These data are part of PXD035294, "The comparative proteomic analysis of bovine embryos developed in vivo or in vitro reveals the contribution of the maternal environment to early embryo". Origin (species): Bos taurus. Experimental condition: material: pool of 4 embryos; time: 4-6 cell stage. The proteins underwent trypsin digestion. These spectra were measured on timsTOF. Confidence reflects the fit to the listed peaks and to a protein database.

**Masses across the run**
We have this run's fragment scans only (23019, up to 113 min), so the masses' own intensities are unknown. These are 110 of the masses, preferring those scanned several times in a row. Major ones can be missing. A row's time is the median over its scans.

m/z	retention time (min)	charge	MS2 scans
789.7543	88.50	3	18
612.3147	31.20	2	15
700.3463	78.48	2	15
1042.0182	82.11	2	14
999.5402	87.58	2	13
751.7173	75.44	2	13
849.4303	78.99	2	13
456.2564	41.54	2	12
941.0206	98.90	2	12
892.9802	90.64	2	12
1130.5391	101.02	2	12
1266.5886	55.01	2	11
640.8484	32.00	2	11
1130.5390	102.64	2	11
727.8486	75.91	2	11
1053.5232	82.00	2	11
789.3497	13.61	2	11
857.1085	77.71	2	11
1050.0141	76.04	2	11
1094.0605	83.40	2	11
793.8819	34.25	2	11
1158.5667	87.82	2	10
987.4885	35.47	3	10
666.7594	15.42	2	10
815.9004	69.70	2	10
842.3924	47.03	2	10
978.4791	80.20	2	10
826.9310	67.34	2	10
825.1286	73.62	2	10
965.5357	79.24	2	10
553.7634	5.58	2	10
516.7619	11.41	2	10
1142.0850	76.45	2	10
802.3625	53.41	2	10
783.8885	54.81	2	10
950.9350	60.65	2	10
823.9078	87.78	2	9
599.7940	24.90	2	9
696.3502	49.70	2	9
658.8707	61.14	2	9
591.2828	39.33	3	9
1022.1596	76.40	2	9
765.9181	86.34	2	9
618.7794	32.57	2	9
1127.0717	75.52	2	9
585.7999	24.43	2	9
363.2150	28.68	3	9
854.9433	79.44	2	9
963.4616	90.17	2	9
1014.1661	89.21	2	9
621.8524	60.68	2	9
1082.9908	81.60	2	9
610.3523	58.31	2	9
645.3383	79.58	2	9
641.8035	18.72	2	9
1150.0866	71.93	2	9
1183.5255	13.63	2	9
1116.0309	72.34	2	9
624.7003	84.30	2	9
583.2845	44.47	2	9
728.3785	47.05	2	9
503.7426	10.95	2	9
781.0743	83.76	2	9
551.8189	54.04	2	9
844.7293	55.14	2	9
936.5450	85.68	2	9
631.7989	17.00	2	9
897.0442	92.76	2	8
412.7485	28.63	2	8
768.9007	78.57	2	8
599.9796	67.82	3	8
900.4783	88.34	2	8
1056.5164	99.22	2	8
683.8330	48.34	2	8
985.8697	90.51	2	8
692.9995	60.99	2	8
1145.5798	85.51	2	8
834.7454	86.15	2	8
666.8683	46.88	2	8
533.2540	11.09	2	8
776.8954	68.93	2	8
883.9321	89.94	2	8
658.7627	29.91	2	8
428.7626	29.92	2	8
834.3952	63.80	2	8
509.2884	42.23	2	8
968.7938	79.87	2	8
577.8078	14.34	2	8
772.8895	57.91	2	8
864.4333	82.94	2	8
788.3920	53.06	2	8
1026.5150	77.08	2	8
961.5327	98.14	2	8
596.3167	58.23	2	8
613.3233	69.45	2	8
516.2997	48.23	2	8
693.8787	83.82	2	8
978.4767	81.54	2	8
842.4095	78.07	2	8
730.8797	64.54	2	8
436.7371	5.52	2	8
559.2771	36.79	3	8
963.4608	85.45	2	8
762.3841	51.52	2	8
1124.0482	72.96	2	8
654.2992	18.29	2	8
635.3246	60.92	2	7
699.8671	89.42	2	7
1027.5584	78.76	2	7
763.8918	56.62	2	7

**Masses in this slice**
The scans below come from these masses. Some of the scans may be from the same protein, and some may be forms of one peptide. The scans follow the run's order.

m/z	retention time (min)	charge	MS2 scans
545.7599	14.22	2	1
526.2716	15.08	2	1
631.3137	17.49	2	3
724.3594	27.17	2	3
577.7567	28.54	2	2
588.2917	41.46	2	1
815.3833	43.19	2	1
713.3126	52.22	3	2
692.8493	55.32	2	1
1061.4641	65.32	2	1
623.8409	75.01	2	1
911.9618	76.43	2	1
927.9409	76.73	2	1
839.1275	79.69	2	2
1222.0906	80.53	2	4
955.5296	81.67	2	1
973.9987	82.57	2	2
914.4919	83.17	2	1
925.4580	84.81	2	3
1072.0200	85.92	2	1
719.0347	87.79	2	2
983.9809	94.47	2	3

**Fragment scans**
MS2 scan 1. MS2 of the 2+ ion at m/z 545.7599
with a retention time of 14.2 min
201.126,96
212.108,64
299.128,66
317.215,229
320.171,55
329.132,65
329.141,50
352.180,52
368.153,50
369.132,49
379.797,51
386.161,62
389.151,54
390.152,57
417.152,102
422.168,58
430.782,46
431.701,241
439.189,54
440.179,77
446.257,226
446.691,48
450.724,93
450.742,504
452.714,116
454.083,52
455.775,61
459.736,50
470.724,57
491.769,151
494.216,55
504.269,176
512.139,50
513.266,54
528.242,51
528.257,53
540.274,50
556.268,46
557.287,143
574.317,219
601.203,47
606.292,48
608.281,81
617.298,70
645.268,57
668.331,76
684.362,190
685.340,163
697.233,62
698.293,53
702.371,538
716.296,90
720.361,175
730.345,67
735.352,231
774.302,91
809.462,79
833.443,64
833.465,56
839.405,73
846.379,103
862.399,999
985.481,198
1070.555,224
Call: DLC(cam)QQEAVK (99%)
Peak labels:
- a2, 201.13
- y3, 317.22
- int QEA, 329.14
- int QQE-H2O, 368.15
- int QQE, 386.16
- b3, 389.15
- int C(cam)QQ, 417.15
- y7 2+, 431.70
- y4, 446.26
- y5-NH3, 557.29
- y5, 574.32
- b5, 645.27
- y6-H2O, 684.36
- y6-NH3, 685.34
- y6, 702.37
- b6, 774.30
- y7, 862.40

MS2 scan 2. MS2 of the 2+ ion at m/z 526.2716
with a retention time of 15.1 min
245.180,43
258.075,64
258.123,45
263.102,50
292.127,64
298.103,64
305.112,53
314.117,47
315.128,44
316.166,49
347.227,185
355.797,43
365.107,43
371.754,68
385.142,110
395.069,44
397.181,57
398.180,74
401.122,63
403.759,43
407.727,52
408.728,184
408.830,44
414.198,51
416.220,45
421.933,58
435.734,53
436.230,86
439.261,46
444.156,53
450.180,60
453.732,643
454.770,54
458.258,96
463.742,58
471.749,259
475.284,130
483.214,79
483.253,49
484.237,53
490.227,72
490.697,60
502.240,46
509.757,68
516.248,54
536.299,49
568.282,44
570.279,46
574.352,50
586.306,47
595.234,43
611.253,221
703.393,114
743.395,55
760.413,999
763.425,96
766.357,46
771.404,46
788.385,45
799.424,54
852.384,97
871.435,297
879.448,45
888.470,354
Call: YQGEVQSLK (99%)
Peak labels:
- b2, 292.13
- int QGE, 315.13
- y3, 347.23
- int QGEV, 414.20
- y8-H2O 2+, 435.73
- y8-NH3 2+, 436.23
- y4-NH3, 458.26
- y4, 475.28
- y5, 574.35
- y6, 703.39
- y7-NH3, 743.40
- y7, 760.41
- y8, 888.47

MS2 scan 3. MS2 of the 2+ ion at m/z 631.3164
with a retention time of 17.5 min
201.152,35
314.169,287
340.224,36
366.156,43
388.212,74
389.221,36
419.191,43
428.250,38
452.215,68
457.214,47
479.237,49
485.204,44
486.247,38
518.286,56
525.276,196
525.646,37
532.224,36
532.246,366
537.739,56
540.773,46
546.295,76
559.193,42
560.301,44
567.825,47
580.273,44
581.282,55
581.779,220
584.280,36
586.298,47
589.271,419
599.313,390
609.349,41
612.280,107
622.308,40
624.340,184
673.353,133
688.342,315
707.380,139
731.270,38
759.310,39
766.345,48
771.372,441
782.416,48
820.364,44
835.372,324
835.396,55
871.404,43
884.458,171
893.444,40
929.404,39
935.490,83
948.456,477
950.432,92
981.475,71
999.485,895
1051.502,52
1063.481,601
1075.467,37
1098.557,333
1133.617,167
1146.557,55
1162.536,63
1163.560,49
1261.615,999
Call: VVDLM(ox)VHM(ox)ASK (99%)
Peak labels:
- b3, 314.17
- y4, 452.22
- y5-CH4SO, 525.28
- y9 2+, 532.25
- y10 2+, 581.78
- y5, 589.27
- parent-CH4SO 2+, 599.31
- parent-H2O 2+, 622.31
- y6-CH4SO, 624.34
- b6, 673.35
- y6, 688.34
- y7-CH4SO, 771.37
- y7, 835.37
- y8-CH4SO, 884.46
- b8-CH4SO, 893.44
- y8, 948.46
- y9-CH4SO, 999.49
- y9, 1063.48
- y10-CH4SO, 1098.56
- parent, 1261.62

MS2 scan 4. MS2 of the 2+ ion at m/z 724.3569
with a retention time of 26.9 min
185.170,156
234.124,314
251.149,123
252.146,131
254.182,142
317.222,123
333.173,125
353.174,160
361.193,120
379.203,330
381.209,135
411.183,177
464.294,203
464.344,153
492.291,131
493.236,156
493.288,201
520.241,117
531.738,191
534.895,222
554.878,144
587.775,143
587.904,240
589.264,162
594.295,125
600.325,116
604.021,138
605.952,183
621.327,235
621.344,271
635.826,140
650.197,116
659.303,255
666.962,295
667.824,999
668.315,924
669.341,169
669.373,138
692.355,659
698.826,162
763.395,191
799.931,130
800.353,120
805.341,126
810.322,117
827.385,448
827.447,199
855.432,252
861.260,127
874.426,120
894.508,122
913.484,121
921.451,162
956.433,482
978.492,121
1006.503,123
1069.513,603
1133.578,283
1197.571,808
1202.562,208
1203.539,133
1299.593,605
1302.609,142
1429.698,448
Call: IHQIEYAM(ox)EAVK (99%)
Peak labels:
- b2, 251.15
- y3, 317.22
- b3-H2O, 361.19
- b3, 379.20
- a4, 464.29
- b4, 492.29
- b8-NH3 2+, 493.24
- b5, 621.34
- y11-CH4SO 2+, 635.83
- y11-NH3 2+, 659.30
- y11 2+, 667.82
- y7-CH4SO, 763.40
- y7, 827.39
- b7, 855.43
- y8, 956.43
- y9, 1069.51
- y10-CH4SO, 1133.58
- y10, 1197.57
- b10, 1202.56

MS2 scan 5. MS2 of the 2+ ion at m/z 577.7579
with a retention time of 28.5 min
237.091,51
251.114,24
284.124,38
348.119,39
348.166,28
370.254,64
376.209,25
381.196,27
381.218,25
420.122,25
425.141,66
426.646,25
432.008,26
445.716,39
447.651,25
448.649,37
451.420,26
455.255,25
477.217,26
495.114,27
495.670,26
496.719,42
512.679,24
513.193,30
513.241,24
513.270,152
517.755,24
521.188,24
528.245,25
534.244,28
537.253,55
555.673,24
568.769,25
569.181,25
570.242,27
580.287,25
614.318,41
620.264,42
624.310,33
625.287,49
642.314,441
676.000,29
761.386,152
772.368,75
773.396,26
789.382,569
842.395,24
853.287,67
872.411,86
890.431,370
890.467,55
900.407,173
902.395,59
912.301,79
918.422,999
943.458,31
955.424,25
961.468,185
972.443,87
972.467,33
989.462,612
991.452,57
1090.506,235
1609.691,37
Call: QRIDEFEAM(ox) (95%)
Peak labels:
- y2, 237.09
- y3-H2O, 348.12
- a3, 370.25
- b3-NH3, 381.22
- y4, 513.19
- b4, 513.27
- a5, 614.32
- b5-H2O, 624.31
- b5-NH3, 625.29
- b5, 642.31
- a6, 761.39
- b6-NH3, 772.37
- b6, 789.38
- a7, 890.43
- b7-H2O, 900.41
- b7, 918.42
- a8, 961.47
- b8-NH3, 972.44
- b8, 989.46

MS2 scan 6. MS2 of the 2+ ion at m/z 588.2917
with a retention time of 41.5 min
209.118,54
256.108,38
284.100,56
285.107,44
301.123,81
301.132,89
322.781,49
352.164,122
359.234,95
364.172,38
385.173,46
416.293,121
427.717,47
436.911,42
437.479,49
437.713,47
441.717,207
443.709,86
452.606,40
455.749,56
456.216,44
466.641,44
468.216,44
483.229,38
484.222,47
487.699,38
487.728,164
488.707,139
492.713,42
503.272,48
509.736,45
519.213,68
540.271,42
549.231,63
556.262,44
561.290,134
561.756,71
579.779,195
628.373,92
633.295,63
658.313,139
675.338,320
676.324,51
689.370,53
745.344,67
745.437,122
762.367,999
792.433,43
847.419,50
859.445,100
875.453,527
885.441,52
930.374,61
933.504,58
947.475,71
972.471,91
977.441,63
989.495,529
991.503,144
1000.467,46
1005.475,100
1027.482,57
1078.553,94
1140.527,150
Call: WNLSNSDIAR (99%)
Peak labels:
- b2-NH3, 284.10
- b2, 301.13
- y3, 359.23
- b4-H2O, 483.23
- b4-NH3, 484.22
- y5, 561.29
- parent-NH3 2+, 579.78
- y6-NH3, 658.31
- y6, 675.34
- y7-NH3, 745.34
- y7, 762.37
- y8, 875.45
- y9-NH3, 972.47
- y9, 989.50

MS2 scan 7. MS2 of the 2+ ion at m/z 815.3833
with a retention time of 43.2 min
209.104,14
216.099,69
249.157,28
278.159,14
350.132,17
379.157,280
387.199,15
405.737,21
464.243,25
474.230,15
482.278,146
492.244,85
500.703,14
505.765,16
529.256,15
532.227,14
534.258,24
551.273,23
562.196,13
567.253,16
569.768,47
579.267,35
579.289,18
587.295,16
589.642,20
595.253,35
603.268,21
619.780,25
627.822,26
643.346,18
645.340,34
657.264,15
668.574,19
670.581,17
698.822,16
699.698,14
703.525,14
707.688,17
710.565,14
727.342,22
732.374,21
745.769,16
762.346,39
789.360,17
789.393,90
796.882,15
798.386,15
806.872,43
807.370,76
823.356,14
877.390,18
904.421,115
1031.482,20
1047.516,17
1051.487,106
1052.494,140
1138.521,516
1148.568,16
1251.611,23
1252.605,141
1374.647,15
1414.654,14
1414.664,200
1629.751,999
Call: SQYISFDGSYHAVR (99%)
Peak labels:
- b2, 216.10
- int SFD, 350.13
- b3, 379.16
- a4, 464.24
- b4-H2O, 474.23
- y4, 482.28
- b4, 492.24
- y10 2+, 569.77
- b5, 579.27
- y5, 645.34
- y12-H2O 2+, 698.82
- y6, 732.37
- y7, 789.39
- parent-NH3 2+, 806.87
- parent-NH3 2+ iso1, 807.37
- b7-H2O, 823.36
- y8, 904.42
- y9, 1051.49
- y10, 1138.52
- y11, 1251.61
- y12, 1414.66
- parent, 1629.75

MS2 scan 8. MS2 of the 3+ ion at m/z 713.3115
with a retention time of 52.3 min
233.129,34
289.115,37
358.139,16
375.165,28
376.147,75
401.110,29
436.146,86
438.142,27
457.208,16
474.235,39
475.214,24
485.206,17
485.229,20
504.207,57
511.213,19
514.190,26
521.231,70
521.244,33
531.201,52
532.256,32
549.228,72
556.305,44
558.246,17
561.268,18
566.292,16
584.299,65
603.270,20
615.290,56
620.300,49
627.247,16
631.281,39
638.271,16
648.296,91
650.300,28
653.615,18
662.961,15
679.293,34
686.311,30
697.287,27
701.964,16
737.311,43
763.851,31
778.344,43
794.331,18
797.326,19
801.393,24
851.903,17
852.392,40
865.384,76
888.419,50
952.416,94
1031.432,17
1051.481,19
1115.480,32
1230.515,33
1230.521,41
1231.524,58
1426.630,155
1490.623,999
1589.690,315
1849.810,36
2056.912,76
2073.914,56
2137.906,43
Call: SSNM(ox)LVPYDYSSVM(ox)HYGR (99%)
Peak labels:
- b3, 289.12
- int NM(ox)L, 375.17
- int PYD, 376.15
- b4, 436.15
- int NM(ox)LV, 474.24
- int VPYD, 475.21
- b5-CH4SO, 485.23
- a5, 521.23
- y4, 532.26
- b5, 549.23
- y9 2+, 558.25
- b6-CH4SO, 584.30
- y5-CH4SO, 615.29
- a6, 620.30
- b6, 648.30
- y5, 679.29
- y11 2+, 697.29
- y12-NH3 2+, 737.31
- y7-CH4SO, 801.39
- y14 2+, 851.90
- y7, 865.38
- y8-CH4SO, 888.42
- y8, 952.42
- y9-CH4SO, 1051.48
- y9, 1115.48
- y10, 1230.52
- y10 iso1, 1231.52
- y12-CH4SO, 1426.63
- y12, 1490.62
- y13, 1589.69
- y15, 1849.81
- parent, 2137.91

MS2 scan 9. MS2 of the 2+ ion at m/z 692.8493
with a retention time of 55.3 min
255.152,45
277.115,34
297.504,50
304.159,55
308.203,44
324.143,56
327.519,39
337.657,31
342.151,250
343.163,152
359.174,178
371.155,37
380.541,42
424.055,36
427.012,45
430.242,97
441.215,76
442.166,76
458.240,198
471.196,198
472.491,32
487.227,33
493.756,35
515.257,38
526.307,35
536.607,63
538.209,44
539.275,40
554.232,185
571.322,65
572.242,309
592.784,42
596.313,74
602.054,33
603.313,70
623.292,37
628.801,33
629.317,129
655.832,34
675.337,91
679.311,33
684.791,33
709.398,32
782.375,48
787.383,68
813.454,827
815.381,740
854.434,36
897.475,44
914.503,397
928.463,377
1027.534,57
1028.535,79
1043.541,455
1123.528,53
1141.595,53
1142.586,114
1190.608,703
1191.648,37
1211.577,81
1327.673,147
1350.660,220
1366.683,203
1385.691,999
Call: GHFETPIWIER (99%)
Peak labels:
- int FE, 277.12
- y2, 304.16
- b3-H2O, 324.14
- b3, 342.15
- b4, 471.20
- b5-H2O, 554.23
- b5, 572.24
- y4, 603.31
- y10-NH3 2+, 655.83
- b7, 782.38
- y6, 813.45
- y7-NH3, 897.48
- y7, 914.50
- y8, 1043.54
- y9, 1190.61
- y10, 1327.67
Probable second peptide in the scan: IMNVIGEPIDER (2+, m/z 693.35): b3 359.17, b4 458.24, b5 571.32, y5 629.32, y7 815.38, b8 854.43, y8 928.46, y9 1027.53

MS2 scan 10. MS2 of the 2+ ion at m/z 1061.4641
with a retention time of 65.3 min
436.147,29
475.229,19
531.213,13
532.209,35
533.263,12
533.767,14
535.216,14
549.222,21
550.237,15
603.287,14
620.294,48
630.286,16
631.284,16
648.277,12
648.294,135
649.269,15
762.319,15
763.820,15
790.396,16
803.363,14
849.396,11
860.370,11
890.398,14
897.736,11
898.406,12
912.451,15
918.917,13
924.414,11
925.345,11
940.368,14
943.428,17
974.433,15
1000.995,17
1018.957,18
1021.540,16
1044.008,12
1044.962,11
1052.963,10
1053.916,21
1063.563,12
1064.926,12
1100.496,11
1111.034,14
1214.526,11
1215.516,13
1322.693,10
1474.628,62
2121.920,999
Compared with scan 8, the neutral mass is about 16.00 Da lighter. Shared peaks include that scan's b4, b5 and b6. Moved by the same mass: that scan's y7 to 849.40, y10 to 1214.53, y12 to 1474.63.
Call: SSNM(ox)LVPYDYSSVMHYGR (90%)
Peak labels:
- b4, 436.15
- b5-H2O, 531.21
- b5-NH3, 532.21
- b5, 549.22
- b6-H2O, 630.29
- b6-NH3, 631.28
- b6, 648.29
- y7, 849.40
- b8-H2O, 890.40
- b17 2+, 974.43
- parent-NH3 2+, 1052.96
- y10, 1214.53
- y12, 1474.63
- parent, 2121.92

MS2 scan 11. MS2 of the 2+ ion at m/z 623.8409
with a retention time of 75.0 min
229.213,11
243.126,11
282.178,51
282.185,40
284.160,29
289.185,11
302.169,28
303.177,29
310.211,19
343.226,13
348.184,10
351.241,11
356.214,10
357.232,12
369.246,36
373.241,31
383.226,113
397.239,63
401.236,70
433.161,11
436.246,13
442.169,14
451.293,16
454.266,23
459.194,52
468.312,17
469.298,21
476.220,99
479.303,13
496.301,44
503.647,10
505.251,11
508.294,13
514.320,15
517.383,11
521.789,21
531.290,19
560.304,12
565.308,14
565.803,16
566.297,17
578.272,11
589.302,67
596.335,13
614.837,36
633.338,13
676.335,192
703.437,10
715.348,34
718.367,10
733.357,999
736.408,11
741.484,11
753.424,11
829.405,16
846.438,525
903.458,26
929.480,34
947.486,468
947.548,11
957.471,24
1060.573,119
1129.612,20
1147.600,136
Call: VSLTLGSIWDR (99%)
Peak labels:
- b3-H2O, 282.18
- int SLT-H2O, 284.16
- int SLT, 302.17
- a4, 373.24
- b4-H2O, 383.23
- b4, 401.24
- y3-NH3, 459.19
- y3, 476.22
- b5, 514.32
- y4, 589.30
- parent-H2O 2+, 614.84
- y5, 676.34
- y6-H2O, 715.35
- y6, 733.36
- y7-NH3, 829.41
- y7, 846.44
- y8-H2O, 929.48
- y8, 947.49
- y9, 1060.57
- y10, 1147.60

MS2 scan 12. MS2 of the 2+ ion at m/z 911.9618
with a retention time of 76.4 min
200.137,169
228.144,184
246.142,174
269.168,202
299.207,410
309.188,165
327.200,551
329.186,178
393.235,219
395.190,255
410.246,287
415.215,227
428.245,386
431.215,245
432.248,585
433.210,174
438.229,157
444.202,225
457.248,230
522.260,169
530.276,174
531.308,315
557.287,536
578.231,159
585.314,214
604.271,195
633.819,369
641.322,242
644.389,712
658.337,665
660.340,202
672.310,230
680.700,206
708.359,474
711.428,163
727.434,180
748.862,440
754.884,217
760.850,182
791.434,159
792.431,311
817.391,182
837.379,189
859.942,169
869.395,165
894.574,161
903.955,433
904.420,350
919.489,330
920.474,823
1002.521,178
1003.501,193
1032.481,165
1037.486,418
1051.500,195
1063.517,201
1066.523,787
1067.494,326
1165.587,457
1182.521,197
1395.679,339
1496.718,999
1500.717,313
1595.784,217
Call: NLVTETVM(ox)QM(ox)LVDVAK (99%)
Peak labels:
- a2, 200.14
- a3, 299.21
- b3-H2O, 309.19
- b3, 327.20
- y4-NH3, 415.22
- b4, 428.25
- y4, 432.25
- y5, 531.31
- b5, 557.29
- y11 2+, 633.82
- y6, 644.39
- b6, 658.34
- y13 2+, 748.86
- y7, 791.43
- y8, 919.49
- y9-CH4SO, 1002.52
- b9, 1032.48
- y9, 1066.52
- y10, 1165.59
- y12, 1395.68
- y13, 1496.72
- y14, 1595.78

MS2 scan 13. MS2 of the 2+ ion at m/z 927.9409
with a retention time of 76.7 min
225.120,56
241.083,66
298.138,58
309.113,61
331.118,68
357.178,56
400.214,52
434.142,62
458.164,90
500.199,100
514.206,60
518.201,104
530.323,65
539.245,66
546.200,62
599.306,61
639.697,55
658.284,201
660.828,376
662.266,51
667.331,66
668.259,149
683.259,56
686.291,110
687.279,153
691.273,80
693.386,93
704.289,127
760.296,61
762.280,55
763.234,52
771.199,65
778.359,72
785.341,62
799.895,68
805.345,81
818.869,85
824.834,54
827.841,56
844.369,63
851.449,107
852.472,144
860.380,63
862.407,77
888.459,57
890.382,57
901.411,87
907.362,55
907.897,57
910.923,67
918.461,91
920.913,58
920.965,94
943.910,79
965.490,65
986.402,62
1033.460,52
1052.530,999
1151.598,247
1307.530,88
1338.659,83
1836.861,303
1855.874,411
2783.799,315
Call: SIDDSWVSNGTYLELR (90%)
Peak labels:
- b3-H2O, 298.14
- y3-NH3, 400.21
- b5-H2O, 500.20
- b5, 518.20
- y4, 530.32
- y11-NH3 2+, 660.83
- y5, 693.39
- b6, 704.29
- b7-H2O, 785.34
- y14-H2O 2+, 818.87
- y7, 851.45
- b8, 890.38
- y8, 965.49
- b9-H2O, 986.40
- y9, 1052.53
- y10, 1151.60
- b12-H2O, 1307.53

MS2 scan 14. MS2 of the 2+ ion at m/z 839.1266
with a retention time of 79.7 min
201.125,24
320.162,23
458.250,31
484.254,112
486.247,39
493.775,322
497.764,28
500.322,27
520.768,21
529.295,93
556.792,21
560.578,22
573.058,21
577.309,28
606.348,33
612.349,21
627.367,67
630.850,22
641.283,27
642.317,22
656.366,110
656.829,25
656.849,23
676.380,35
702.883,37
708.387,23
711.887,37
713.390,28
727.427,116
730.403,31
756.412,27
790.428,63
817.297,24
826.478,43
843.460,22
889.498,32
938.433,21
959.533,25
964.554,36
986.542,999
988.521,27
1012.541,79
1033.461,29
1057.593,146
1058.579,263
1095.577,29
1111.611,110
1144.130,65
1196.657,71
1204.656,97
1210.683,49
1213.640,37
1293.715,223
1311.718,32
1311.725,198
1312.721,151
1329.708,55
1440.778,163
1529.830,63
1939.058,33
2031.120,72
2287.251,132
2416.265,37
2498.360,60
Call: no peptide assigned
Several fragments fit a peptide of similar m/z: VETGVLKPGMVVTFAPVNVTTEVK (3+, m/z 839.13): y7 790.43, y8 889.50, y10 1057.59, b11 1111.61, y11 1204.66, b12 1210.68, b15 1529.83

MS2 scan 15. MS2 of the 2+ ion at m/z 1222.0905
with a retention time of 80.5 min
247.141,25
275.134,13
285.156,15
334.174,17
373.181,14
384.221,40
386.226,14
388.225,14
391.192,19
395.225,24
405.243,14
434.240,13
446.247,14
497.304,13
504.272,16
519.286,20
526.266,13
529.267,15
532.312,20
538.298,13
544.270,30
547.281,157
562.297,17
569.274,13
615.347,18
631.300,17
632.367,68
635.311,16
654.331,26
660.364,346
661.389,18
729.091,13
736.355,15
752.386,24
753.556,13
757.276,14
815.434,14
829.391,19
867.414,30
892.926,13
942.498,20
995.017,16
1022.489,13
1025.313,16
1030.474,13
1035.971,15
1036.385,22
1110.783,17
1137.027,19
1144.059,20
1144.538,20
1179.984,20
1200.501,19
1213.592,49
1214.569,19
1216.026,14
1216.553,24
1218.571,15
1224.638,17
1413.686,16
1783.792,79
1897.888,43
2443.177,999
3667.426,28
Call: GVQVYLPGQGEVWYDVQSYQK (99%)
Peak labels:
- b3, 285.16
- b4, 384.22
- int QVY, 391.19
- a5, 519.29
- b5-H2O, 529.27
- b5, 547.28
- a6, 632.37
- y5-H2O, 635.31
- b6, 660.36
- y6, 752.39
- y7, 867.41
- b9, 942.50
- y8, 1030.47
- y19 2+, 1144.06
- parent-NH3 2+, 1213.59
- y9, 1216.55
- b13, 1413.69
- y15, 1783.79
- parent, 2443.18

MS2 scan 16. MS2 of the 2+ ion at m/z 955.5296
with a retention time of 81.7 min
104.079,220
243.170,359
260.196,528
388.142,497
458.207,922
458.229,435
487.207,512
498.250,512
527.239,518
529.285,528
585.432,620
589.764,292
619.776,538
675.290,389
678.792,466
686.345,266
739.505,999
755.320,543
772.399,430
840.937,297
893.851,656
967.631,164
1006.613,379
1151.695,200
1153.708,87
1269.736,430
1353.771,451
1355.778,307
Call: TLDQVSDANNIPGLLVLK (90%)
Peak labels:
- y2-NH3, 243.17
- y2, 260.20
- int SDAN, 388.14
- y5, 585.43
- y7, 739.51
- y13, 1353.77

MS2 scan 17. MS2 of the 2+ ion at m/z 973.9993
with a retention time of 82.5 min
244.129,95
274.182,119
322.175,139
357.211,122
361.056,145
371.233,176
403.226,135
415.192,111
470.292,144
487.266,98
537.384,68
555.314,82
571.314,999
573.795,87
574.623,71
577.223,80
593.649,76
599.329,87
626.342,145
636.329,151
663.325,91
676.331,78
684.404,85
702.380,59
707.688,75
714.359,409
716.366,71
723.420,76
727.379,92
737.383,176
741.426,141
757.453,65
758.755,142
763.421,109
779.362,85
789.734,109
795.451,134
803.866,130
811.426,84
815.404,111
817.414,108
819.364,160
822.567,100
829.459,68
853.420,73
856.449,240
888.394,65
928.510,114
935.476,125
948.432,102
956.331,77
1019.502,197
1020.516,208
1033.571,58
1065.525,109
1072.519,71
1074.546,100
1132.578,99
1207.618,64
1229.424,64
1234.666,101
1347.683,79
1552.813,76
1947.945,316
Call: SGLLVEDTLYDGLPAEVR (99%)
Peak labels:
- y2, 274.18
- b4, 371.23
- y3, 403.23
- b5, 470.29
- y5, 571.31
- b6, 599.33
- y6, 684.40
- b7, 714.36
- y7-H2O, 723.42
- y7, 741.43
- b8, 815.40
- y8, 856.45
- b9, 928.51
- y9, 1019.50
- y10, 1132.58

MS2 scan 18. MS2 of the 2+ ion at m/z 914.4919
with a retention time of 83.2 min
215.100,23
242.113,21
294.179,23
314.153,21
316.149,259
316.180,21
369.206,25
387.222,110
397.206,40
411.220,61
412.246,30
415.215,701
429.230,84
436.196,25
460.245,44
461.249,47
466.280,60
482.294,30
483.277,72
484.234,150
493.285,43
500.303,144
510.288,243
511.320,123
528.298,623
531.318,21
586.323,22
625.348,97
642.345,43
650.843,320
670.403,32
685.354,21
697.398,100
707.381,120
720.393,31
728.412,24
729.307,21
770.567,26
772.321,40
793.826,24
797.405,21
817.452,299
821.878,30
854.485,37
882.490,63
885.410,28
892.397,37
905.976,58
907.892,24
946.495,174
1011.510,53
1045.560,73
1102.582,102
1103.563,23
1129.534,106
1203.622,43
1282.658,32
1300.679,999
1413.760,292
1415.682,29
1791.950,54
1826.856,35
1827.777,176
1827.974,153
Call: TVDVLPTGVEPFIVEGR (99%)
Peak labels:
- int VD, 215.10
- b3, 316.15
- a4, 387.22
- b4-H2O, 397.21
- b4, 415.22
- y4, 460.25
- int PTGVE, 484.23
- a5, 500.30
- b5-H2O, 510.29
- b5, 528.30
- b6, 625.35
- y12 2+, 650.84
- y13 2+, 707.38
- y6, 720.39
- y7, 817.45
- a9, 854.49
- b9, 882.49
- parent-NH3 2+, 905.98
- y8, 946.50
- b10, 1011.51
- y9, 1045.56
- y10, 1102.58
- y11, 1203.62
- y12-H2O, 1282.66
- y12, 1300.68
- y13, 1413.76
- parent, 1827.97

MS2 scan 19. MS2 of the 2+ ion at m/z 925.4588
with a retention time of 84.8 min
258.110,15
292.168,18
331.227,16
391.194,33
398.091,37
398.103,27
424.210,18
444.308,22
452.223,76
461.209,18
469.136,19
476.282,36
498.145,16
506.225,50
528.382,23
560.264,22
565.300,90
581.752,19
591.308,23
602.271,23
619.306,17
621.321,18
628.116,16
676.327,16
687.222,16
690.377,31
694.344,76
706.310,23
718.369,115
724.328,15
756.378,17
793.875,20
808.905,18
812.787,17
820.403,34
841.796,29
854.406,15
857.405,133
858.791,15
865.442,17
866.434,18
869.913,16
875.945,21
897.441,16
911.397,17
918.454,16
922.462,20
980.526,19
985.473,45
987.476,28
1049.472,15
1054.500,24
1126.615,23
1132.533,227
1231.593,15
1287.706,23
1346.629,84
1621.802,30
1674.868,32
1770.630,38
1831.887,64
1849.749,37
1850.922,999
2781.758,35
Call: LYNLDVFQYELYNR (99%)
Peak labels:
- b3, 391.19
- y3, 452.22
- y4, 565.30
- a5, 591.31
- b5-NH3, 602.27
- b5, 619.31
- y5-H2O, 676.33
- a6, 690.38
- y5, 694.34
- b6, 718.37
- y6, 857.41
- b7, 865.44
- y7, 985.47
- y8, 1132.53
- y9, 1231.59
- y10, 1346.63

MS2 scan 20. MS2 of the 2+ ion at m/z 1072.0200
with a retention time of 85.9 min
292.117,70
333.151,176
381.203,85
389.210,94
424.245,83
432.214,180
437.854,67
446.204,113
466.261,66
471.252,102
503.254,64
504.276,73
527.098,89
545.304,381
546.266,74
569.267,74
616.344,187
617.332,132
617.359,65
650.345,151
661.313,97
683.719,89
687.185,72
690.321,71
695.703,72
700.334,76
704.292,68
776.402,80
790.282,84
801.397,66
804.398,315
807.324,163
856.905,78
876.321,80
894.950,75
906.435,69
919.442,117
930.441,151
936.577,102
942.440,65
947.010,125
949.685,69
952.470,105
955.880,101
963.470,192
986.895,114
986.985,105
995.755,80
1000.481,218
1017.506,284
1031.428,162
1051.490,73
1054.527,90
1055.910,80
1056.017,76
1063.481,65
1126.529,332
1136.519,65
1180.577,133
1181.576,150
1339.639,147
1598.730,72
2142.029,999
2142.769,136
Call: GQFVLAGMNVYPSEFENIK (90%)
Peak labels:
- b3, 333.15
- b4, 432.21
- b5, 545.30
- b6, 616.34
- y5, 650.35
- y11-H2O 2+, 661.31
- a8, 776.40
- b8, 804.40
- y8, 963.47
- b10-NH3, 1000.48
- b10, 1017.51
- y9, 1126.53
- b11, 1180.58
- b11 iso1, 1181.58
- y11, 1339.64
- y14, 1598.73

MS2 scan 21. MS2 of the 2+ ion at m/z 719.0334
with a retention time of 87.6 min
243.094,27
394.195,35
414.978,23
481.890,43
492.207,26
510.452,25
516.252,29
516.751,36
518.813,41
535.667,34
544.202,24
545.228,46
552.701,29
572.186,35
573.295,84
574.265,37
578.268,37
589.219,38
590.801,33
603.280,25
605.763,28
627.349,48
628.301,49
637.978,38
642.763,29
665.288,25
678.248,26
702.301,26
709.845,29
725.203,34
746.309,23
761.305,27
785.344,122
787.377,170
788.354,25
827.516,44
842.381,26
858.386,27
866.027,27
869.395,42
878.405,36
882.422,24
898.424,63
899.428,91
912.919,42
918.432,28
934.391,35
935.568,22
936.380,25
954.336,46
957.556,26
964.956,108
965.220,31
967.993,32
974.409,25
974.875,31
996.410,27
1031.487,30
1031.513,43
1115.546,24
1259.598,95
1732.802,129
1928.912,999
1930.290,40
Call: unassigned

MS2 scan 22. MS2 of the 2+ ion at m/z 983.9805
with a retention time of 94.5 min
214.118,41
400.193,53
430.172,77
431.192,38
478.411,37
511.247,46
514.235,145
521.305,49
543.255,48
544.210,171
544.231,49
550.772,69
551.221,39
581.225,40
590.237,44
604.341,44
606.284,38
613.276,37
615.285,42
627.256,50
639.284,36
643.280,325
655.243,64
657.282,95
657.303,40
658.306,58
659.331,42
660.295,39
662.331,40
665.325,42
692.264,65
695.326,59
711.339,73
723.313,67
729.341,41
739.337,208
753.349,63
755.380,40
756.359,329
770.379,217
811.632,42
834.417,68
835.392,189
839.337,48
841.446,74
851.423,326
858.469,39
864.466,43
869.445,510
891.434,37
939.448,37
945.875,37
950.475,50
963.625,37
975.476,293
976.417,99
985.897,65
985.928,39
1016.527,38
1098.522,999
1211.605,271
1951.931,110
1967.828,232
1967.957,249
Call: VNWNEILPGFEM(ox)NFIK (90%)
Peak labels:
- b2, 214.12
- b3, 400.19
- int WNE, 430.17
- int PGFE, 431.19
- b4, 514.24
- y4, 521.31
- int WNEI, 543.26
- int NWNE, 544.21
- y5-CH4SO, 604.34
- a5, 615.29
- b5, 643.28
- int PGFEM(ox)N, 692.26
- b6-NH3, 739.34
- b6, 756.36
- a7, 841.45
- b7, 869.45
- parent-NH3 2+, 975.48
- y9, 1098.52
- y10, 1211.61

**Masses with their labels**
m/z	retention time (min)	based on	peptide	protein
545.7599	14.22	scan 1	DLC(cam)QQEAVK	PDIA5
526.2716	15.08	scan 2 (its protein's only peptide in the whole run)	YQGEVQSLK	RNF170 (rests on one peptide)
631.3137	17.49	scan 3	VVDLM(ox)VHM(ox)ASK	GAPDH
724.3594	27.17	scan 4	IHQIEYAM(ox)EAVK	PSMA1
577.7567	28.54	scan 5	QRIDEFEAM(ox)	EZR (or a close relative)
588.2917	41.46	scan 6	WNLSNSDIAR	ASTL
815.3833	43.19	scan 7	SQYISFDGSYHAVR	ZAN
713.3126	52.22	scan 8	SSNM(ox)LVPYDYSSVM(ox)HYGR	ASTL
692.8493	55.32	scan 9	GHFETPIWIER	GANAB
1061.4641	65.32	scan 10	SSNM(ox)LVPYDYSSVMHYGR	ASTL
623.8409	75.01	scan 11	VSLTLGSIWDR	GANAB
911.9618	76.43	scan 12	NLVTETVM(ox)QM(ox)LVDVAK	GPI
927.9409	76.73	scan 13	SIDDSWVSNGTYLELR	OSBPL3
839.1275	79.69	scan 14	unlabelled	-
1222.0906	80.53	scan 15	GVQVYLPGQGEVWYDVQSYQK	GANAB
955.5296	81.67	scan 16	TLDQVSDANNIPGLLVLK	SKIC3
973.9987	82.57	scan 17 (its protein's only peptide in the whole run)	SGLLVEDTLYDGLPAEVR	LRRC8E (rests on one peptide)
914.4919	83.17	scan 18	TVDVLPTGVEPFIVEGR	ZAN
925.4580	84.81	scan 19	LYNLDVFQYELYNR	GANAB
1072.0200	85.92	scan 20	GQFVLAGMNVYPSEFENIK	PDIA5
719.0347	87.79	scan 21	unlabelled	-
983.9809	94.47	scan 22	VNWNEILPGFEM(ox)NFIK	ASTL

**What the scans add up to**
- Scans 1 and 20: 2 peptides of Protein disulfide-isomerase A5 (PDIA5, Q2KIL5). These scans cover residues 203-221 and 465-473 of its 521 residues.
- Scans 6, 8, 10 and 22: 3 peptides of Metalloendopeptidase (ASTL, A0AAA9SZV8). These scans cover residues 204-219, 222-239 and 264-273 of its 326 residues.
- Scans 7 and 18: 2 peptides of Zonadhesin (ZAN, A0AAA9TEG3). These scans cover residues 1852-1865 and 2265-2281 of its 2686 residues.
- Scans 9, 11, 15 and 19: 4 peptides of Neutral alpha-glucosidase AB (GANAB, F1N6Y1). These scans cover residues 192-202, 301-314, 786-806 and 903-913 of its 966 residues.